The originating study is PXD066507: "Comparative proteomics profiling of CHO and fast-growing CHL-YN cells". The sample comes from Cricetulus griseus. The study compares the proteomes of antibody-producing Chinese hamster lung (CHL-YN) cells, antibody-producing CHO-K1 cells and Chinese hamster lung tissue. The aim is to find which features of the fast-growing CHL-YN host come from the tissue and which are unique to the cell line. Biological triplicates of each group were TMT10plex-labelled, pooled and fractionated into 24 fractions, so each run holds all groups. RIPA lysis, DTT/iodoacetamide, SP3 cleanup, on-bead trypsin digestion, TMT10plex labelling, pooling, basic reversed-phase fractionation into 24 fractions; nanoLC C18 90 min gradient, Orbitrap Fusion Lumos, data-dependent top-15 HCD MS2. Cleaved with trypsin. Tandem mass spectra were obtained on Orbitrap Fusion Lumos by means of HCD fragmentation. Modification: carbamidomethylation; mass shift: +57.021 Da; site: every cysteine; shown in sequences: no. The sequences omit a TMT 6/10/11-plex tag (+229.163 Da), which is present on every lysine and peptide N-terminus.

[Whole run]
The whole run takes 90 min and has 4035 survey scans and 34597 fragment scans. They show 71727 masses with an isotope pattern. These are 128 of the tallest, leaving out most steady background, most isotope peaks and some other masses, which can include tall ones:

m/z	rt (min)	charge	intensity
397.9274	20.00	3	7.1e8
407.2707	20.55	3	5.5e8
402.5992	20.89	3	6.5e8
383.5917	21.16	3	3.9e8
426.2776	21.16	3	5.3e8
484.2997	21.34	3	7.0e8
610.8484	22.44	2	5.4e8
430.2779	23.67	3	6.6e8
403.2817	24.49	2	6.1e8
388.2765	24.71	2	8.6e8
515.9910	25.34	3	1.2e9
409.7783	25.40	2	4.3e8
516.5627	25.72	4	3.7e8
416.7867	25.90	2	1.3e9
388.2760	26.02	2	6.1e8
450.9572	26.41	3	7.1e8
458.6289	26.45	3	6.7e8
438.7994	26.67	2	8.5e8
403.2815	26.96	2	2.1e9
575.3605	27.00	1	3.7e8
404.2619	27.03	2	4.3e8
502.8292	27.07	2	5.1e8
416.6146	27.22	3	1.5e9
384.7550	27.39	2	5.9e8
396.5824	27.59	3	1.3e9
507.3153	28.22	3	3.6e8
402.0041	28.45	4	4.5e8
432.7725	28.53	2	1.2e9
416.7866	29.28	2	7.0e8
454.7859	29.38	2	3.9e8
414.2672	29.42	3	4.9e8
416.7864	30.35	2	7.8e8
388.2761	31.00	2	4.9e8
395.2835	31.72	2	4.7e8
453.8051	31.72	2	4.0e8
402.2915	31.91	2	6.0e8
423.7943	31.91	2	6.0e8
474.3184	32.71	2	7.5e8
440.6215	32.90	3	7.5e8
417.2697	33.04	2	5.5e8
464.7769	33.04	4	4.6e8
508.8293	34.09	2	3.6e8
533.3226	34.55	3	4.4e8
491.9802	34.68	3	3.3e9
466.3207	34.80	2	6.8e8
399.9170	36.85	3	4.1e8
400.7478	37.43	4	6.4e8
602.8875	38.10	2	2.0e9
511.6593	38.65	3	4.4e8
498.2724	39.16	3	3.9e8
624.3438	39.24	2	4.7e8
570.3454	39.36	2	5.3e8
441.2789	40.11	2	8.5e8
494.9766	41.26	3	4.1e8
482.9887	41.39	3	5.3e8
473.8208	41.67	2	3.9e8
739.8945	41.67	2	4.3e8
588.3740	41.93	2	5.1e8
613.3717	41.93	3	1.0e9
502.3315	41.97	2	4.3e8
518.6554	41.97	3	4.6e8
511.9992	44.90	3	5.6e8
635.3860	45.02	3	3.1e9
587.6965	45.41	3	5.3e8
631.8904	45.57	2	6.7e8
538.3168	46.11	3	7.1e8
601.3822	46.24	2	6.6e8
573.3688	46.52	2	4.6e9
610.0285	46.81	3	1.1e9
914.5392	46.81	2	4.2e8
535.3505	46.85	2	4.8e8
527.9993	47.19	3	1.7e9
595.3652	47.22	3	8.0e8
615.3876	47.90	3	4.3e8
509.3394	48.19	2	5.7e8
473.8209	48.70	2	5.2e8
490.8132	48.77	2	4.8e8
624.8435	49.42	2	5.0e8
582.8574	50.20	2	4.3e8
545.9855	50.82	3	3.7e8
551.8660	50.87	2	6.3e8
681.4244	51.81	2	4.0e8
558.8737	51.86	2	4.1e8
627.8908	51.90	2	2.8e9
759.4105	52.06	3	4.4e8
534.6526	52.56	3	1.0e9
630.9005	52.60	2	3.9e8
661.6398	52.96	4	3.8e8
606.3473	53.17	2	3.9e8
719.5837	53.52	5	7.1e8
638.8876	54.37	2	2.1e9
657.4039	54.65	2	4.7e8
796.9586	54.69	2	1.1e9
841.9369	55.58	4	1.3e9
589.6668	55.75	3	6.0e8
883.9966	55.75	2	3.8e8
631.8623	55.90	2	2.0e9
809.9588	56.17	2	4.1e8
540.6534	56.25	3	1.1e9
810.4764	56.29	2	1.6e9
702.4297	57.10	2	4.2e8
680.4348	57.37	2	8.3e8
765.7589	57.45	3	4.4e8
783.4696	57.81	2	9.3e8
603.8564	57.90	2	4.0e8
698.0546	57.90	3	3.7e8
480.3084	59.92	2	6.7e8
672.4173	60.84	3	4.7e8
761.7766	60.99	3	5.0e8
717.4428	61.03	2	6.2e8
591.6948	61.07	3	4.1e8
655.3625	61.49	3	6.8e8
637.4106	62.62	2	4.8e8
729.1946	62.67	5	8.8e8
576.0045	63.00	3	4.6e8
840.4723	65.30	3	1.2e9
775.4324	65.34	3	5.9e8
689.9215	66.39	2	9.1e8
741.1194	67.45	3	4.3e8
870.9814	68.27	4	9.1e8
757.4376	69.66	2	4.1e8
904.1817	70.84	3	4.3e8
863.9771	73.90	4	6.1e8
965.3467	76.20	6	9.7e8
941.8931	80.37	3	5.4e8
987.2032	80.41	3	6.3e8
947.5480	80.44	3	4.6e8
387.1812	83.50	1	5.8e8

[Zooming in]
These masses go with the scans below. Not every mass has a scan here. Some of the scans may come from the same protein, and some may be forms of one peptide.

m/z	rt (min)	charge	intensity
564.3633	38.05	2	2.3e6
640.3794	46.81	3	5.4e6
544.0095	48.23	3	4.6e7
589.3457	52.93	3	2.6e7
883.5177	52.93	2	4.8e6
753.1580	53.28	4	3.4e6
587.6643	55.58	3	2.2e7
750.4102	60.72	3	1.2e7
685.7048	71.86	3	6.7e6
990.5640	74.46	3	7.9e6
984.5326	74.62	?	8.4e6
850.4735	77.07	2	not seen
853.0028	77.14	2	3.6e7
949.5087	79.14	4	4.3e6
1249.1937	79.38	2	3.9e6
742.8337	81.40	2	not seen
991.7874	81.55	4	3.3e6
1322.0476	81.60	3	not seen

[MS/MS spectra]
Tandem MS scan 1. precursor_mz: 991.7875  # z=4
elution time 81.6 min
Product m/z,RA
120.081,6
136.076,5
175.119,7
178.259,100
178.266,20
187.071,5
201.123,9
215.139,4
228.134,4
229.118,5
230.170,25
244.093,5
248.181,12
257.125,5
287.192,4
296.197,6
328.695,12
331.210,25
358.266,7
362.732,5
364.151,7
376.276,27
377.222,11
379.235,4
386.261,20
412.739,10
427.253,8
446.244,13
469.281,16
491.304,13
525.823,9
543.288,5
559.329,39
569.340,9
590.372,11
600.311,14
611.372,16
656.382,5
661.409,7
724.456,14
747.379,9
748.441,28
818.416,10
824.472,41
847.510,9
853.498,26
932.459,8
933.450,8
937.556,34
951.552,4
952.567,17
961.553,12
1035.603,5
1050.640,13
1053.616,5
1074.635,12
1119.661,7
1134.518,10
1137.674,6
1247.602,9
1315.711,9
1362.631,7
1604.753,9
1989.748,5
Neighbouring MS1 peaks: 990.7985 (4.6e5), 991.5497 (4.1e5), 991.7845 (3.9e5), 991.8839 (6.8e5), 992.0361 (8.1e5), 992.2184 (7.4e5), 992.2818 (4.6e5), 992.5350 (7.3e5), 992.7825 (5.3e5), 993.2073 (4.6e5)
Peak identities: {"Imm-F": 120.081, "y1": 175.119, "cleaved tag": 230.170, "internal GEG": 244.093, "internal GAQ": 257.125, "y3": 331.210, "internal IPPA": 379.235, "b2": 446.244, "y5": 543.288, "b3": 559.329, "y6": 600.311, "b4": 656.382, "y7": 747.379, "y8": 818.416, "b6": 824.472, "y9": 932.459, "b7": 937.556, "b8": 1050.640, "b9-H2O": 1119.661, "y11": 1134.518, "b9": 1137.674, "y12": 1247.602, "y13": 1362.631, "y15": 1604.753}
Peptide matches:
- SEIPPALISLGEGLITAGAQLVELDLSDNAFGPDGVR (99%)
Source protein: Ran GTPase-activating protein 1 (Rangap1, A0A9J7FLS2)
Likely interfering peptide: GVPQIEVTFDIDANGILNVSAVDK (3+), giving y1 376.276, b2 386.261, y2 491.304, y3 590.372, b4 611.372, y4 661.409, b5 724.456, y5 748.441, y6 847.510, b6 853.498, b7 952.567, y7 961.553, b8 1053.616, y8 1074.635, b10 1315.711

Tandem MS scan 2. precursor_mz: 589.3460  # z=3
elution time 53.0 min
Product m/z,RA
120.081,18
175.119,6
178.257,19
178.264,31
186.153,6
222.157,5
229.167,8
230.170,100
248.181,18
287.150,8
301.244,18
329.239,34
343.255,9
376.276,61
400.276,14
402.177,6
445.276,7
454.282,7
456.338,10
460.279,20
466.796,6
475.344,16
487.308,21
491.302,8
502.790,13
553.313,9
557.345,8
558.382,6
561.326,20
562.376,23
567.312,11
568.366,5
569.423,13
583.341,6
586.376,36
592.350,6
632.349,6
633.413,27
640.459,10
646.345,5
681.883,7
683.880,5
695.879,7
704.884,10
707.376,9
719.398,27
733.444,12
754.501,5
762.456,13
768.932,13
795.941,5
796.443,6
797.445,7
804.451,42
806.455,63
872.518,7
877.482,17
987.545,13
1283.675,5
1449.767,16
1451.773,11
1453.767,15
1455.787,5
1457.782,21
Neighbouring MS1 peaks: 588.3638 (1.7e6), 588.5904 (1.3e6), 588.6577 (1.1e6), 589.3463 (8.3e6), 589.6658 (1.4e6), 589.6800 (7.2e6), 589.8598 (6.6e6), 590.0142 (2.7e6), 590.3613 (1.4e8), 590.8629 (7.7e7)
Peak identities: {"Imm-F": 120.081, "cleaved tag": 230.170, "a1": 301.244, "b1": 329.239, "y1": 376.276, "b2": 400.276, "b6^2": 445.276, "y2": 475.344, "b3": 487.308, "b7^2": 502.790, "a4": 558.382, "y3": 562.376, "b8^2": 567.312, "b4-H2O": 568.366, "prec-H2O^3": 583.341, "b4": 586.376, "y4": 633.413, "b10^2": 646.345, "y10^2": 683.880, "b11^2": 695.879, "y11^2": 719.398, "b5": 733.444, "y5": 762.456, "b6-NH3": 872.518, "y6": 877.482, "b7-NH3": 987.545}
Peptide matches:
- VASVFRDEASVK (99%)
Source protein: Ran GTPase-activating protein 1 (Rangap1, A0A9J7FLS2)

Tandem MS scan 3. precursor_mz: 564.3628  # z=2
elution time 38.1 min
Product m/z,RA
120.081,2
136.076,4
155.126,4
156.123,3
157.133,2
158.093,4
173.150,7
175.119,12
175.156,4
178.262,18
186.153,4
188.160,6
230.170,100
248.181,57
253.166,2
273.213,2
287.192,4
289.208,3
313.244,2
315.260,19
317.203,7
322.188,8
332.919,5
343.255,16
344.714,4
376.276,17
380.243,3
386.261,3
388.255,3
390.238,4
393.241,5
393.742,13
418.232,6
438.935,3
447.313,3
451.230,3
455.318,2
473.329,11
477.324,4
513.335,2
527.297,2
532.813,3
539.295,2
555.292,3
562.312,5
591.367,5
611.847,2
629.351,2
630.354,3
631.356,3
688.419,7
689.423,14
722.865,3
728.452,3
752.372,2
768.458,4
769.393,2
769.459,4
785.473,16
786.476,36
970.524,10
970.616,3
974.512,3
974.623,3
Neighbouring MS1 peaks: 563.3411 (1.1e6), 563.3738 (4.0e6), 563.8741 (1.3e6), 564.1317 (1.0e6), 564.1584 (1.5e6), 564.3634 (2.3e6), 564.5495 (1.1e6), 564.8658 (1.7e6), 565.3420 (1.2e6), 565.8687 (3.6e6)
Peak identities: {"cleaved tag": 230.170, "a1": 315.260, "b1": 343.255, "y5^2": 344.714, "y1": 376.276, "y6^2": 393.241, "y2-H2O": 455.318, "y2": 473.329, "y5": 688.419, "y6": 785.473}
Peptide matches:
- LPGSAPK (40%)
- none of these (60%)

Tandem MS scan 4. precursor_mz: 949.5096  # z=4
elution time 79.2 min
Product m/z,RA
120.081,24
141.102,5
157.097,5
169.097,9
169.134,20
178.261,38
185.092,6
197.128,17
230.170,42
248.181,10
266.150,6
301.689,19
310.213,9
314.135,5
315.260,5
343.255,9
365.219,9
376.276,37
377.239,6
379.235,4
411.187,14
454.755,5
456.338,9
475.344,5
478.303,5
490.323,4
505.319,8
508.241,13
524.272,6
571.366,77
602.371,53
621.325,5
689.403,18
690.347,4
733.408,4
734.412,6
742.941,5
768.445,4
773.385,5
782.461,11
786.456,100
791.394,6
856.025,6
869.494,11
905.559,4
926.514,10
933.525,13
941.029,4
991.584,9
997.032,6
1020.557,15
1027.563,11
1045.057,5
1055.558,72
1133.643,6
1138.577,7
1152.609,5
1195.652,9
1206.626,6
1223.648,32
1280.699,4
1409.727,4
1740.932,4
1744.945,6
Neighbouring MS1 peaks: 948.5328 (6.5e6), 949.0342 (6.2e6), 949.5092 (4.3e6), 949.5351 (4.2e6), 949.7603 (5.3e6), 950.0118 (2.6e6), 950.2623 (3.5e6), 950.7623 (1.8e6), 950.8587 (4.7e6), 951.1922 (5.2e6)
Peak identities: {"Imm-F": 120.081, "internal PA-CO": 141.102, "internal SP-CO": 157.097, "internal PA": 169.097, "internal PV-CO": 169.134, "internal SP": 185.092, "internal PV": 197.128, "cleaved tag": 230.170, "internal PAP": 266.150, "y3^2": 301.689, "internal PVL": 310.213, "internal PTD": 314.135, "a1": 315.260, "b1": 343.255, "internal PAPV": 365.219, "y1": 376.276, "internal PPTD": 411.187, "b2": 456.338, "internal PAPVL": 478.303, "y2": 505.319, "internal PPPTD": 508.241, "internal PPTDL": 524.272, "b3": 571.366, "y3": 602.371, "internal PPPTDL": 621.325, "y4": 689.403, "y5-H2O": 768.445, "b5": 782.461, "y5": 786.456, "b6": 869.494, "b7": 926.514, "y6": 933.525, "y7": 1020.557, "a8": 1027.563, "y17^2": 1045.057, "b8": 1055.558, "y8": 1133.643, "b9": 1152.609, "a10": 1195.652, "b10-NH3": 1206.626, "b10": 1223.648, "y9": 1280.699}
Peptide matches:
- ILDPNSGEPAPVLSSPPPTDLSTFLSFPSPEK (99%)
Source protein: Ran GTPase-activating protein 1 (Rangap1, A0A9J7FLS2)

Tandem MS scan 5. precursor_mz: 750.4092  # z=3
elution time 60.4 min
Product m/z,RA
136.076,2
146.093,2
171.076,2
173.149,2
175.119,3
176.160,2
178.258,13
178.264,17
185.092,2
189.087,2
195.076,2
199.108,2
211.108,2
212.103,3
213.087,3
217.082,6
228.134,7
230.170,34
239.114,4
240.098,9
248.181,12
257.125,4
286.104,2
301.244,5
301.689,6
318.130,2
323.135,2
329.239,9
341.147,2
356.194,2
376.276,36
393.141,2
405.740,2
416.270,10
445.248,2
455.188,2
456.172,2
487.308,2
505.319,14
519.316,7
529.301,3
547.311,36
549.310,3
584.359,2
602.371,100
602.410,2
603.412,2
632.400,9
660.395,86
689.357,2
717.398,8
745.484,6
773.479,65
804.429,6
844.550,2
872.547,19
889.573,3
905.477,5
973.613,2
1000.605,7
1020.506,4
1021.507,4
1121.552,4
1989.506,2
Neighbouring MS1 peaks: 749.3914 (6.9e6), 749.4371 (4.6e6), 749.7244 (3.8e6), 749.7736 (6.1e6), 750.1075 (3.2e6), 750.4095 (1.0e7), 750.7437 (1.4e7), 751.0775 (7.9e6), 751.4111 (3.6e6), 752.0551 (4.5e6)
Peak identities: {"internal TS-H2O": 171.076, "internal DP-CO": 185.092, "internal TS": 189.087, "internal DP": 213.087, "internal TD": 217.082, "internal VQ": 228.134, "cleaved tag": 230.170, "internal QQ": 257.125, "a1": 301.244, "y3^2": 301.689, "internal TDT": 318.130, "b1": 329.239, "internal VQQ": 356.194, "y1": 376.276, "b2": 416.270, "internal SMLI": 445.248, "y2-H2O": 487.308, "y2": 505.319, "a3": 519.316, "b3-H2O": 529.301, "b3": 547.311, "y3-H2O": 584.359, "y3": 602.371, "a4": 632.400, "b4": 660.395, "y4": 717.398, "a5": 745.484, "b5": 773.479, "y5": 804.429, "a6": 844.550, "b6": 872.547, "y6": 905.477, "b7": 1000.605, "y7": 1020.506, "y7+i": 1021.507, "y8": 1121.552}
Peptide matches:
- VSMLIVQQTDTSDPEK (99%)
Source protein: Ran GTPase-activating protein 1 (Rangap1, A0A9J7FLS2)

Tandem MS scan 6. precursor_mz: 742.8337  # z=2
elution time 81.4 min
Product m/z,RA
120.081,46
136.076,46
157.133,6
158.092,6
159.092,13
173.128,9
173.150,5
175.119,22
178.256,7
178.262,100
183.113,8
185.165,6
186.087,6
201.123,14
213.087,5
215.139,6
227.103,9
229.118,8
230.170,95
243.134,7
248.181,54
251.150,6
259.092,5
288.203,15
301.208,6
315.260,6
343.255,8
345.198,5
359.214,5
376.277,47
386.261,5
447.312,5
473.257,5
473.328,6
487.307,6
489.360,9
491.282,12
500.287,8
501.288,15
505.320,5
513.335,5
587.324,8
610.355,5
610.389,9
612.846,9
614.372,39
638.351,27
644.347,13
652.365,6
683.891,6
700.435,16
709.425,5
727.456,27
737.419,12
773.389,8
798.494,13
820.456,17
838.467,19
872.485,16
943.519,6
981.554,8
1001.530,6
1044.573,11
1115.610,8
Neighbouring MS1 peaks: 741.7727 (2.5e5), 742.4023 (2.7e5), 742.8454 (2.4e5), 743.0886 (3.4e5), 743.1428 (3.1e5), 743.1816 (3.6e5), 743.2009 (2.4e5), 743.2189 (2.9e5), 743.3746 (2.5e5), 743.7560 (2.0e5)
Peak identities: none made
Peptide matches: unknown

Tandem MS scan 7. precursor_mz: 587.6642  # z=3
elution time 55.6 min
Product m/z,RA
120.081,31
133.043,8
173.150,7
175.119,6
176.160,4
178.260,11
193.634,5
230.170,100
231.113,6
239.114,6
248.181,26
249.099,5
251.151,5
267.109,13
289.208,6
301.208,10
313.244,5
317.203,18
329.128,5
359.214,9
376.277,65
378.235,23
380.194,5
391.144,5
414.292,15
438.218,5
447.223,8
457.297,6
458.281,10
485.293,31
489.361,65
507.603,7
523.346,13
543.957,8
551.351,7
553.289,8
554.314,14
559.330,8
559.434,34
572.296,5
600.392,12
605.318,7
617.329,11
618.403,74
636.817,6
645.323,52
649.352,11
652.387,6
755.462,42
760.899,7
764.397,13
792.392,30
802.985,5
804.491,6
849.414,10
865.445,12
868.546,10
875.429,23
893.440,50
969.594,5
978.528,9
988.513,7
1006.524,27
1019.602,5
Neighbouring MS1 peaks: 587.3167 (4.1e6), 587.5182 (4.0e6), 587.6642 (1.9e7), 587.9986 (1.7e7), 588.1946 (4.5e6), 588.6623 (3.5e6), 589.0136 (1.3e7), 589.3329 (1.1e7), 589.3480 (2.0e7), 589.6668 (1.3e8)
Peak identities: {"Imm-F": 120.081, "Imm-C(cam)": 133.043, "cleaved tag": 230.170, "internal HE-CO": 239.114, "internal HE-H2O": 249.099, "internal LH": 251.151, "internal HE": 267.109, "a1": 289.208, "b1": 317.203, "internal PAC": 329.128, "y1": 376.277, "y4^2": 378.235, "internal LHE": 380.194, "a3": 457.297, "b3": 485.293, "y2": 489.361, "b8^2": 572.296, "y3-H2O": 600.392, "a4": 617.329, "y3": 618.403, "b9^2": 636.817, "b4": 645.323, "y4": 755.462, "a5": 764.397, "b5": 792.392, "a6": 865.445, "y5": 868.546, "b6-H2O": 875.429, "b6": 893.440, "y6": 969.594, "a7": 978.528, "b7-H2O": 988.513, "b7": 1006.524}
Peptide matches:
- SPACFTLHELK (99%)
Source protein: Ran GTPase-activating protein 1 (Rangap1, A0A9J7FLS2)

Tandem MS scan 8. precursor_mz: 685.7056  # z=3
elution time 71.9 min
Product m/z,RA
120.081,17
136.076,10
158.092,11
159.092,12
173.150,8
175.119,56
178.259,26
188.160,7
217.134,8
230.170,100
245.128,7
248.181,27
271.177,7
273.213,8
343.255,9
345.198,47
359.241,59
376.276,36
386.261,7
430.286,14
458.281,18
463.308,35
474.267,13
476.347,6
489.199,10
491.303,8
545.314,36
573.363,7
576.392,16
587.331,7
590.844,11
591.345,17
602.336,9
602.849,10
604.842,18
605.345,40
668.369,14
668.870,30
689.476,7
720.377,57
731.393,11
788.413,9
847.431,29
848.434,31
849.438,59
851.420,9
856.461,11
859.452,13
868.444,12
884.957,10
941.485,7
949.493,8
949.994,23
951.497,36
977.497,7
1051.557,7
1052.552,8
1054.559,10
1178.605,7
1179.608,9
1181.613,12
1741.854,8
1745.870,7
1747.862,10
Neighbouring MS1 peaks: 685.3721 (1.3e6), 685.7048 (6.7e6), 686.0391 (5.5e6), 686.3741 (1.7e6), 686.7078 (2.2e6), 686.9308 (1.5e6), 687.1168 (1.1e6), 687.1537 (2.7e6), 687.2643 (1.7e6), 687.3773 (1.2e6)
Peak identities: {"Imm-F": 120.081, "y1-NH3": 158.092, "y1": 175.119, "cleaved tag": 230.170, "y2-NH3": 271.177, "b1": 345.198, "y3": 359.241, "a2": 430.286, "b2": 458.281, "y4": 474.267, "internal PFED": 489.199, "y8^2": 602.849, "b6^2": 604.842, "b3": 605.345, "y9^2": 668.369, "b4": 720.377, "y7": 847.431, "y7+i": 848.434, "b5": 851.420}
Peptide matches:
- DLFDMKPFEDALR (99%)
Source protein: SHC-transforming protein 1 (Shc1, G3HC68)

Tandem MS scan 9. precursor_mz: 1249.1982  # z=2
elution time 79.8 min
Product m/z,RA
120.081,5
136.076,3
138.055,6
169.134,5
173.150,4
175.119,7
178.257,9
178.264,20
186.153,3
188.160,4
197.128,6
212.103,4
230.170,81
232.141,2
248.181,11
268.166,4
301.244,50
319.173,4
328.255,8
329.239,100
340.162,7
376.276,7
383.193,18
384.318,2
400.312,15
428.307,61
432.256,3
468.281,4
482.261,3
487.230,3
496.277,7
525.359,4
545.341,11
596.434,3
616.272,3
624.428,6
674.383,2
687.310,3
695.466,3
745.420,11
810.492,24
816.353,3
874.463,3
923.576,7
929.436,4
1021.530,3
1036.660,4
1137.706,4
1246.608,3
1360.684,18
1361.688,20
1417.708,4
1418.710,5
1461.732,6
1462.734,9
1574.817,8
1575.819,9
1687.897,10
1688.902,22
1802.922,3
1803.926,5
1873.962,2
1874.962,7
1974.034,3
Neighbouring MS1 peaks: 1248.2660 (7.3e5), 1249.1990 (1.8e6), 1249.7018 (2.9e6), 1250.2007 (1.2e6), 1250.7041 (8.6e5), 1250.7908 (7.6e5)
Peak identities: {"Imm-F": 120.081, "internal VP-CO": 169.134, "y1": 175.119, "internal VP": 197.128, "internal PN": 212.103, "cleaved tag": 230.170, "y2": 232.141, "internal PVA": 268.166, "a1": 301.244, "y3": 319.173, "b1": 329.239, "internal PNQ": 340.162, "internal PVAD": 383.193, "a2": 400.312, "b2": 428.307, "y4": 432.256, "internal PNQF": 487.230, "internal PVADI": 496.277, "b3": 525.359, "y5": 545.341, "a4": 596.434, "internal PNQFE": 616.272, "b4": 624.428, "y6": 674.383, "internal PNQFEA": 687.310, "b5": 695.466, "y7": 745.420, "b6": 810.492, "y8": 874.463, "b7": 923.576, "y9": 1021.530, "b8": 1036.660, "b9": 1137.706, "y11-NH3": 1246.608, "y12": 1360.684, "y12+i": 1361.688, "y13": 1461.732, "y13+i": 1462.734, "y14": 1574.817, "y14+i": 1575.819, "y15": 1687.897, "y16": 1802.922, "y16+i": 1803.926, "y17": 1873.962}
Peptide matches:
- VVPVADIITPNQFEAELLSGR (99%)
Source protein: Pyridoxal kinase (Pdxk, A0A3L7IG66)

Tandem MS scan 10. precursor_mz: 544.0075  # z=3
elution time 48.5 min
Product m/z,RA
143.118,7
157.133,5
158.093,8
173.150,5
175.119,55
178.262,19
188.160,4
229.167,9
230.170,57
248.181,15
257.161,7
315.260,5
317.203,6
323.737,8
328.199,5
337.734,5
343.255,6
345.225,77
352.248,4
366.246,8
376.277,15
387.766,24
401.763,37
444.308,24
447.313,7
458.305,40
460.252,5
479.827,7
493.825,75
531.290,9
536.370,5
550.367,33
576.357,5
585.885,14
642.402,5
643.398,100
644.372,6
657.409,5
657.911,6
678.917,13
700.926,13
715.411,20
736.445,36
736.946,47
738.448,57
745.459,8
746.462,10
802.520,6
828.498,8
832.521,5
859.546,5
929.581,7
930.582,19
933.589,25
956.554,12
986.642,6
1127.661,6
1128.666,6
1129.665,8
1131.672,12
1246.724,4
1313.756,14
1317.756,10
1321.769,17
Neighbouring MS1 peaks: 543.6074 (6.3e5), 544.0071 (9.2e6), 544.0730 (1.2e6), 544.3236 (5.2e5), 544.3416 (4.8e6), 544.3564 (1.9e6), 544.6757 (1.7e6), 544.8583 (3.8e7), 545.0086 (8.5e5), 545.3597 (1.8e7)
Peak identities: {"y1-NH3": 158.093, "y1": 175.119, "cleaved tag": 230.170, "y2-NH3": 257.161, "b1": 317.203, "y3-NH3": 328.199, "b2^2": 337.734, "y3": 345.225, "b3^2": 366.246, "b4^2": 401.763, "b5^2": 458.305, "y4": 460.252, "b6^2": 493.825, "y5": 531.290, "b7^2": 550.367, "b8^2": 585.885, "b9^2": 643.398, "y6": 644.372, "y11^2": 657.409, "y11^2+i": 657.911, "b10^2": 678.917, "y7": 715.411, "b4": 802.520, "y8": 828.498, "y10": 956.554, "b6": 986.642}
Peptide matches:
- SKGAIAIADAVR (99%)
Source protein: Ran GTPase-activating protein 1 (Rangap1, A0A9J7FLS2)

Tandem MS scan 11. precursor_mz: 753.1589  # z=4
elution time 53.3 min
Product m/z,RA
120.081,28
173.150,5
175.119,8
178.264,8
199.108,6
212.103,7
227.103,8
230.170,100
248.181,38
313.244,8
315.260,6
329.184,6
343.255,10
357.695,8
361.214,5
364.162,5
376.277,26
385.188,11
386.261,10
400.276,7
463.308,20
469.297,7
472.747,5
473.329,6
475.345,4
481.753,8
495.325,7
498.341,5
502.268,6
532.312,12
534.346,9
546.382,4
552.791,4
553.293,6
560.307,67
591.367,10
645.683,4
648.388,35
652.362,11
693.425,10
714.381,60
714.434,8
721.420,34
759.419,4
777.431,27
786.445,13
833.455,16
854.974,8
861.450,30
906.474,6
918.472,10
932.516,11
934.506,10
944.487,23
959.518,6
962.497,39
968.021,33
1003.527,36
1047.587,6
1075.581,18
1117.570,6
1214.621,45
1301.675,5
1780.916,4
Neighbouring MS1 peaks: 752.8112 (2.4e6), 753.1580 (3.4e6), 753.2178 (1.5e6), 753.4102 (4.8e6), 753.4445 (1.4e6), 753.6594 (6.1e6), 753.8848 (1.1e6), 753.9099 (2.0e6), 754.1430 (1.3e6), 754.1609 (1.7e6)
Peak identities: {"Imm-F": 120.081, "internal PE-CO": 199.108, "internal PN": 212.103, "internal PE": 227.103, "cleaved tag": 230.170, "a1": 315.260, "b1": 343.255, "internal PEH": 364.162, "y1": 376.277, "b2": 400.276, "y2": 463.308, "internal HK": 495.325, "y8^2": 502.268, "a3": 532.312, "y3": 534.346, "b3": 560.307, "y4": 591.367, "y14^3": 645.683, "y5": 648.388, "b5": 714.381, "internal PEHK": 721.420, "y6-H2O": 759.419, "y6": 777.431, "y11^2": 786.445, "a6": 833.455, "y12^2": 854.974, "b6": 861.450, "y7": 906.474, "internal PEHKPN": 932.516, "a7": 934.506, "b7-H2O": 944.487, "b7": 962.497, "y14^2": 968.021, "y8": 1003.527, "a8": 1047.587, "b8": 1075.581, "y9": 1117.570, "y10": 1214.621, "b10": 1301.675}
Peptide matches:
- LGCPGFTLPEHKPNPEEGGASK (99%)
Source protein: Glutamate--cysteine ligase (Gclc, A0A9J7FTX9)

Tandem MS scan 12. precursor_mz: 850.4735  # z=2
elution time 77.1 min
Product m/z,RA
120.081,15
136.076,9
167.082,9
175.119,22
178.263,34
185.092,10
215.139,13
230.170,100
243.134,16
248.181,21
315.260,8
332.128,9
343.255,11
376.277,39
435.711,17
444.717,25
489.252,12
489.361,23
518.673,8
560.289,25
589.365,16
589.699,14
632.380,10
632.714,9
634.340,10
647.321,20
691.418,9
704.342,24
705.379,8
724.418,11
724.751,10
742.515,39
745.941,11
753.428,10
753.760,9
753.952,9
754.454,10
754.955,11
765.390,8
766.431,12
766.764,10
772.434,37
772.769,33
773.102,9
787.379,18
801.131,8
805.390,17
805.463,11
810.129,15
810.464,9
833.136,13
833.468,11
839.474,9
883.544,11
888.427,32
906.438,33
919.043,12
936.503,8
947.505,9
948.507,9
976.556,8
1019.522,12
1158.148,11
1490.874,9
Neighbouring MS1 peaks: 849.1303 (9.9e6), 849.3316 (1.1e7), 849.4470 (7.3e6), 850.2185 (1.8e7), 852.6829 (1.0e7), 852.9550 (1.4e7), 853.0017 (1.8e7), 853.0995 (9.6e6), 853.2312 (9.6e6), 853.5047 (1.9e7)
Peak identities: none made
Peptide matches: unidentified

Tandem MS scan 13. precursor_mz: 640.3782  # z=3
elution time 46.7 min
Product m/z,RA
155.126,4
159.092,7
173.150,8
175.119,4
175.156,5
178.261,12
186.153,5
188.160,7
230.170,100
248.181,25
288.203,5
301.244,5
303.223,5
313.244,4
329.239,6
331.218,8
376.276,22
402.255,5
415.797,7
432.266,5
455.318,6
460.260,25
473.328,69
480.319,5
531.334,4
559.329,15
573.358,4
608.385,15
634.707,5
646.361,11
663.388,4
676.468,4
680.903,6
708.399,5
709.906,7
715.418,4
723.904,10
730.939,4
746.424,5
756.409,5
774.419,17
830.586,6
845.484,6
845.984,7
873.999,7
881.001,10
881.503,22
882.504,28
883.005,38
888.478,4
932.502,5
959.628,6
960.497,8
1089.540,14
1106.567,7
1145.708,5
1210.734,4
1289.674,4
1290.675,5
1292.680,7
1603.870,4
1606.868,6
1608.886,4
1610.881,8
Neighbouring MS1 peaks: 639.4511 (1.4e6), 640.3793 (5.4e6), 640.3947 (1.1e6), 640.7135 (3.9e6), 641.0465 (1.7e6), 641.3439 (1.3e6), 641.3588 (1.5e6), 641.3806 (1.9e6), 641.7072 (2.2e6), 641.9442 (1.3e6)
Peak identities: {"Imm-W": 159.092, "cleaved tag": 230.170, "a1": 303.223, "b1": 331.218, "y1": 376.276, "y3^2": 415.797, "a2": 432.266, "y2-H2O": 455.318, "b2": 460.260, "y2": 473.328, "y4^2": 480.319, "a3": 531.334, "b3": 559.329, "y5^2": 573.358, "prec-NH3^3": 634.707, "b4": 646.361, "y7^2": 680.903, "b8^2": 723.904, "a5": 746.424, "b5-H2O": 756.409, "b5": 774.419, "y3": 830.586, "a6": 932.502, "y4": 959.628, "b6": 960.497, "b7": 1089.540, "y5": 1145.708}
Peptide matches:
- TEVSQWEKPK (99%)
Source protein: WW domain-containing adapter protein with coiled-coil (Wac, A0A9J7FJS2)

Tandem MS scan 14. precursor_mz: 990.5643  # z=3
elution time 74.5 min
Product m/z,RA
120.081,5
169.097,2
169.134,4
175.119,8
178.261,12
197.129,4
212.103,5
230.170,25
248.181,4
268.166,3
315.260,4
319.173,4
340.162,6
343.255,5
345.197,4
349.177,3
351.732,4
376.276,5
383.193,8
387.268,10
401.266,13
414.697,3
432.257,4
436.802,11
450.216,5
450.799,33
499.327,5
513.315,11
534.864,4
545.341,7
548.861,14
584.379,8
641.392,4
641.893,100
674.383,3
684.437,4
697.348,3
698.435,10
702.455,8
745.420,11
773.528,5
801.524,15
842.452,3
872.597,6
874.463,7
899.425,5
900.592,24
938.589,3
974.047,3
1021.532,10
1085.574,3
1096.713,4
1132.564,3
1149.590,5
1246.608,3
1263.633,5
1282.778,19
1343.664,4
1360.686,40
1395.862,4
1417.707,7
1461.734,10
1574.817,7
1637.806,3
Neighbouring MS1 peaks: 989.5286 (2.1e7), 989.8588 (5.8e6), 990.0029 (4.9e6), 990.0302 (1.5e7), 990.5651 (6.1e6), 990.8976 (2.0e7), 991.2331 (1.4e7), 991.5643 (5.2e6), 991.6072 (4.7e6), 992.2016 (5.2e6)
Relative to scan 9, the neutral mass is about 472.29 Da heavier. Recurring here: scan 9's y5, y6, y7, y8, y9, y12, y13 and y14. Shifted by that mass: that scan's b1 to 801.524 (b3 here), b2 to 900.592 (b4 here), b4 to 1096.713 (b6 here), b6 to 1282.778 (b8 here), b7 to 1395.862 (b9 here).
Peak identities: {"Imm-F": 120.081, "internal VP-CO": 169.134, "y1": 175.119, "internal VP": 197.129, "internal PN": 212.103, "cleaved tag": 230.170, "internal PVA": 268.166, "y3": 319.173, "internal PNQ": 340.162, "b1": 345.197, "b2^2": 351.732, "internal PVAD": 383.193, "b3^2": 401.266, "y4": 432.257, "b4^2": 450.799, "b5^2": 499.327, "y5": 545.341, "b6^2": 548.861, "b7^2": 584.379, "b8^2": 641.893, "y6": 674.383, "b9^2": 698.435, "b2": 702.455, "y7": 745.420, "a3": 773.528, "b3": 801.524, "a4": 872.597, "y8": 874.463, "b4": 900.592, "y9": 1021.532, "b6": 1096.713, "y10-NH3": 1132.564, "y10": 1149.590, "y11-NH3": 1246.608, "y11": 1263.633, "b8": 1282.778, "y12-NH3": 1343.664, "y12": 1360.686, "b9": 1395.862, "y13": 1461.734, "y14": 1574.817}
Peptide matches:
- DKVVPVADIITPNQFEAELLSGR (99%)
Source protein: Pyridoxal kinase (Pdxk, A0A3L7IG66)

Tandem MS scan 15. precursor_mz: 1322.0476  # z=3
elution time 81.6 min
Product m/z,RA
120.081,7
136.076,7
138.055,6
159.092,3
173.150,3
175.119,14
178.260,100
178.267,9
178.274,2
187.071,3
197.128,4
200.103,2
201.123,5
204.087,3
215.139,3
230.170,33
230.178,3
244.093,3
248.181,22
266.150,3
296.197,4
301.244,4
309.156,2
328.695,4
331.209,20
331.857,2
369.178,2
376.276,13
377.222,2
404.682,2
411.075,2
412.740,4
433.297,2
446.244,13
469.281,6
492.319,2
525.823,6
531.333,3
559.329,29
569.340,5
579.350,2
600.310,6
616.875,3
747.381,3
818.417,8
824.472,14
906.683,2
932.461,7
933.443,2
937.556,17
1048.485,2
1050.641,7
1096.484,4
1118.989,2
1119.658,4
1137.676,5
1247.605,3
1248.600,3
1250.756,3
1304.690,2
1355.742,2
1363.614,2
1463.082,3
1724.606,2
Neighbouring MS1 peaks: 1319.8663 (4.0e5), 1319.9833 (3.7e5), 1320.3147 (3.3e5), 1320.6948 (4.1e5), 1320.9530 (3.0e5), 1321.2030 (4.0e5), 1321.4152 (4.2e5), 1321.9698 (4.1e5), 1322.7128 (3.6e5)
The same neutral mass as scan 1, in a different charge state and at about the same time. Recurring here: that scan's b9, y1, y3, y6, y7, y8, y9 and y12.
Peak identities: {"Imm-F": 120.081, "y1": 175.119, "internal AGA": 200.103, "cleaved tag": 230.170, "internal GEG": 244.093, "internal PPA": 266.150, "y3": 331.209, "internal PDGV": 369.178, "b2": 446.244, "internal PPALI": 492.319, "a3": 531.333, "b3": 559.329, "internal PPALIS": 579.350, "y6": 600.310, "y7": 747.381, "y8": 818.417, "b6": 824.472, "y9": 932.461, "b7": 937.556, "b8": 1050.641, "b9-H2O": 1119.658, "b9": 1137.676, "y12": 1247.605, "y12+i": 1248.600, "b10": 1250.756}
Peptide matches:
- SEIPPALISLGEGLITAGAQLVELDLSDNAFGPDGVR (90%)
Source protein: Ran GTPase-activating protein 1 (Rangap1, A0A9J7FLS2)

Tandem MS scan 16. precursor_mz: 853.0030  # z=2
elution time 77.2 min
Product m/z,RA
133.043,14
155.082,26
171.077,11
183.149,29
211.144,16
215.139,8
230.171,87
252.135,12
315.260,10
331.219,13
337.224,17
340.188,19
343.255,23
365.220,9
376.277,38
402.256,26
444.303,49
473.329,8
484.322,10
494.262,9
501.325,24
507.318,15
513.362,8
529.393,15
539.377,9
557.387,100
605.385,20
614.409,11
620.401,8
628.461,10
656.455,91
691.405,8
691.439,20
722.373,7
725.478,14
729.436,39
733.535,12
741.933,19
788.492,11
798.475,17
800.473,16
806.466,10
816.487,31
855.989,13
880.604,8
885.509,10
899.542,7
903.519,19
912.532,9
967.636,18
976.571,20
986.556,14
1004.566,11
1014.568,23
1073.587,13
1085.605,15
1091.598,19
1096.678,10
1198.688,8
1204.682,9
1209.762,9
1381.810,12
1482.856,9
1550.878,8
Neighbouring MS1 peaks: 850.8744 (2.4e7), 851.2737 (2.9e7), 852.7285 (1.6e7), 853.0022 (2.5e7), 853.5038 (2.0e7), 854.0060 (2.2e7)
Peak identities: {"cleaved tag": 230.171, "b1": 331.219, "y1": 376.277, "b2": 402.256, "a3": 473.329, "b3": 501.325, "y2": 507.318, "b4": 614.409, "y3": 620.401, "y4": 691.439, "b5": 729.436, "b6": 800.473, "y5": 806.466, "b7": 899.542, "y7": 976.571, "b8": 1014.568, "y8-H2O": 1073.587, "b9": 1085.605, "y8": 1091.598, "b10": 1198.688, "y9": 1204.682}
Peptide matches:
- TAVLDAVDALMK (99%)
Source protein: Ran GTPase-activating protein 1 (Rangap1, A0A9J7FLS2)
Likely interfering peptide: LTLVCSTSPGPLELDLTGDLESFKK (4+), giving b2 444.303, b3 557.387, b4 656.455, y2 733.535, b5 816.487, y3 880.604, b6 903.519, y4 967.636, b7 1004.566, y5 1096.678, y6 1209.762, y8 1381.810, y9 1482.856

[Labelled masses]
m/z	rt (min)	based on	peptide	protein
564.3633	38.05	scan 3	LPGSAPK (only a guess)	-
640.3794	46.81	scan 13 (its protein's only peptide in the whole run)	TEVSQWEKPK	Wac (rests on one peptide)
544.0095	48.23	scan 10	SKGAIAIADAVR	Rangap1
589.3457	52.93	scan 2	VASVFRDEASVK	Rangap1
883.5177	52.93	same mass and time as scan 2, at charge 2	VASVFRDEASVK	Rangap1
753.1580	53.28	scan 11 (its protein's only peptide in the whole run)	LGCPGFTLPEHKPNPEEGGASK	Gclc (rests on one peptide)
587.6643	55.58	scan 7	SPACFTLHELK	Rangap1
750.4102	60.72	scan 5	VSMLIVQQTDTSDPEK	Rangap1
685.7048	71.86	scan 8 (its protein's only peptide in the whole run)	DLFDMKPFEDALR	Shc1 (rests on one peptide)
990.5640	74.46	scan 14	DKVVPVADIITPNQFEAELLSGR	Pdxk
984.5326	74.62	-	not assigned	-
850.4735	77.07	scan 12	not assigned	-
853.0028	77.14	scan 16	TAVLDAVDALMK	Rangap1
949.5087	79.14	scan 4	ILDPNSGEPAPVLSSPPPTDLSTFLSFPSPEK	Rangap1
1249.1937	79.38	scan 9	VVPVADIITPNQFEAELLSGR	Pdxk
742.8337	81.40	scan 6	not assigned	-
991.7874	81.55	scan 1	SEIPPALISLGEGLITAGAQLVELDLSDNAFGPDGVR	Rangap1
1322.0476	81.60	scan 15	SEIPPALISLGEGLITAGAQLVELDLSDNAFGPDGVR	Rangap1

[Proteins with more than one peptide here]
- Scans 1, 2, 4, 5, 7, 10, 15 and 16: 7 peptides of Ran GTPase-activating protein 1 (Rangap1, A0A9J7FLS2). These scans cover residues 94-130, 138-148, 278-289, 413-444, 452-467 and 475-498 of its 586 residues.
- Scans 9 and 14: 2 peptides of Pyridoxal kinase (Pdxk, A0A3L7IG66). These scans cover residues 138-160 of its 312 residues.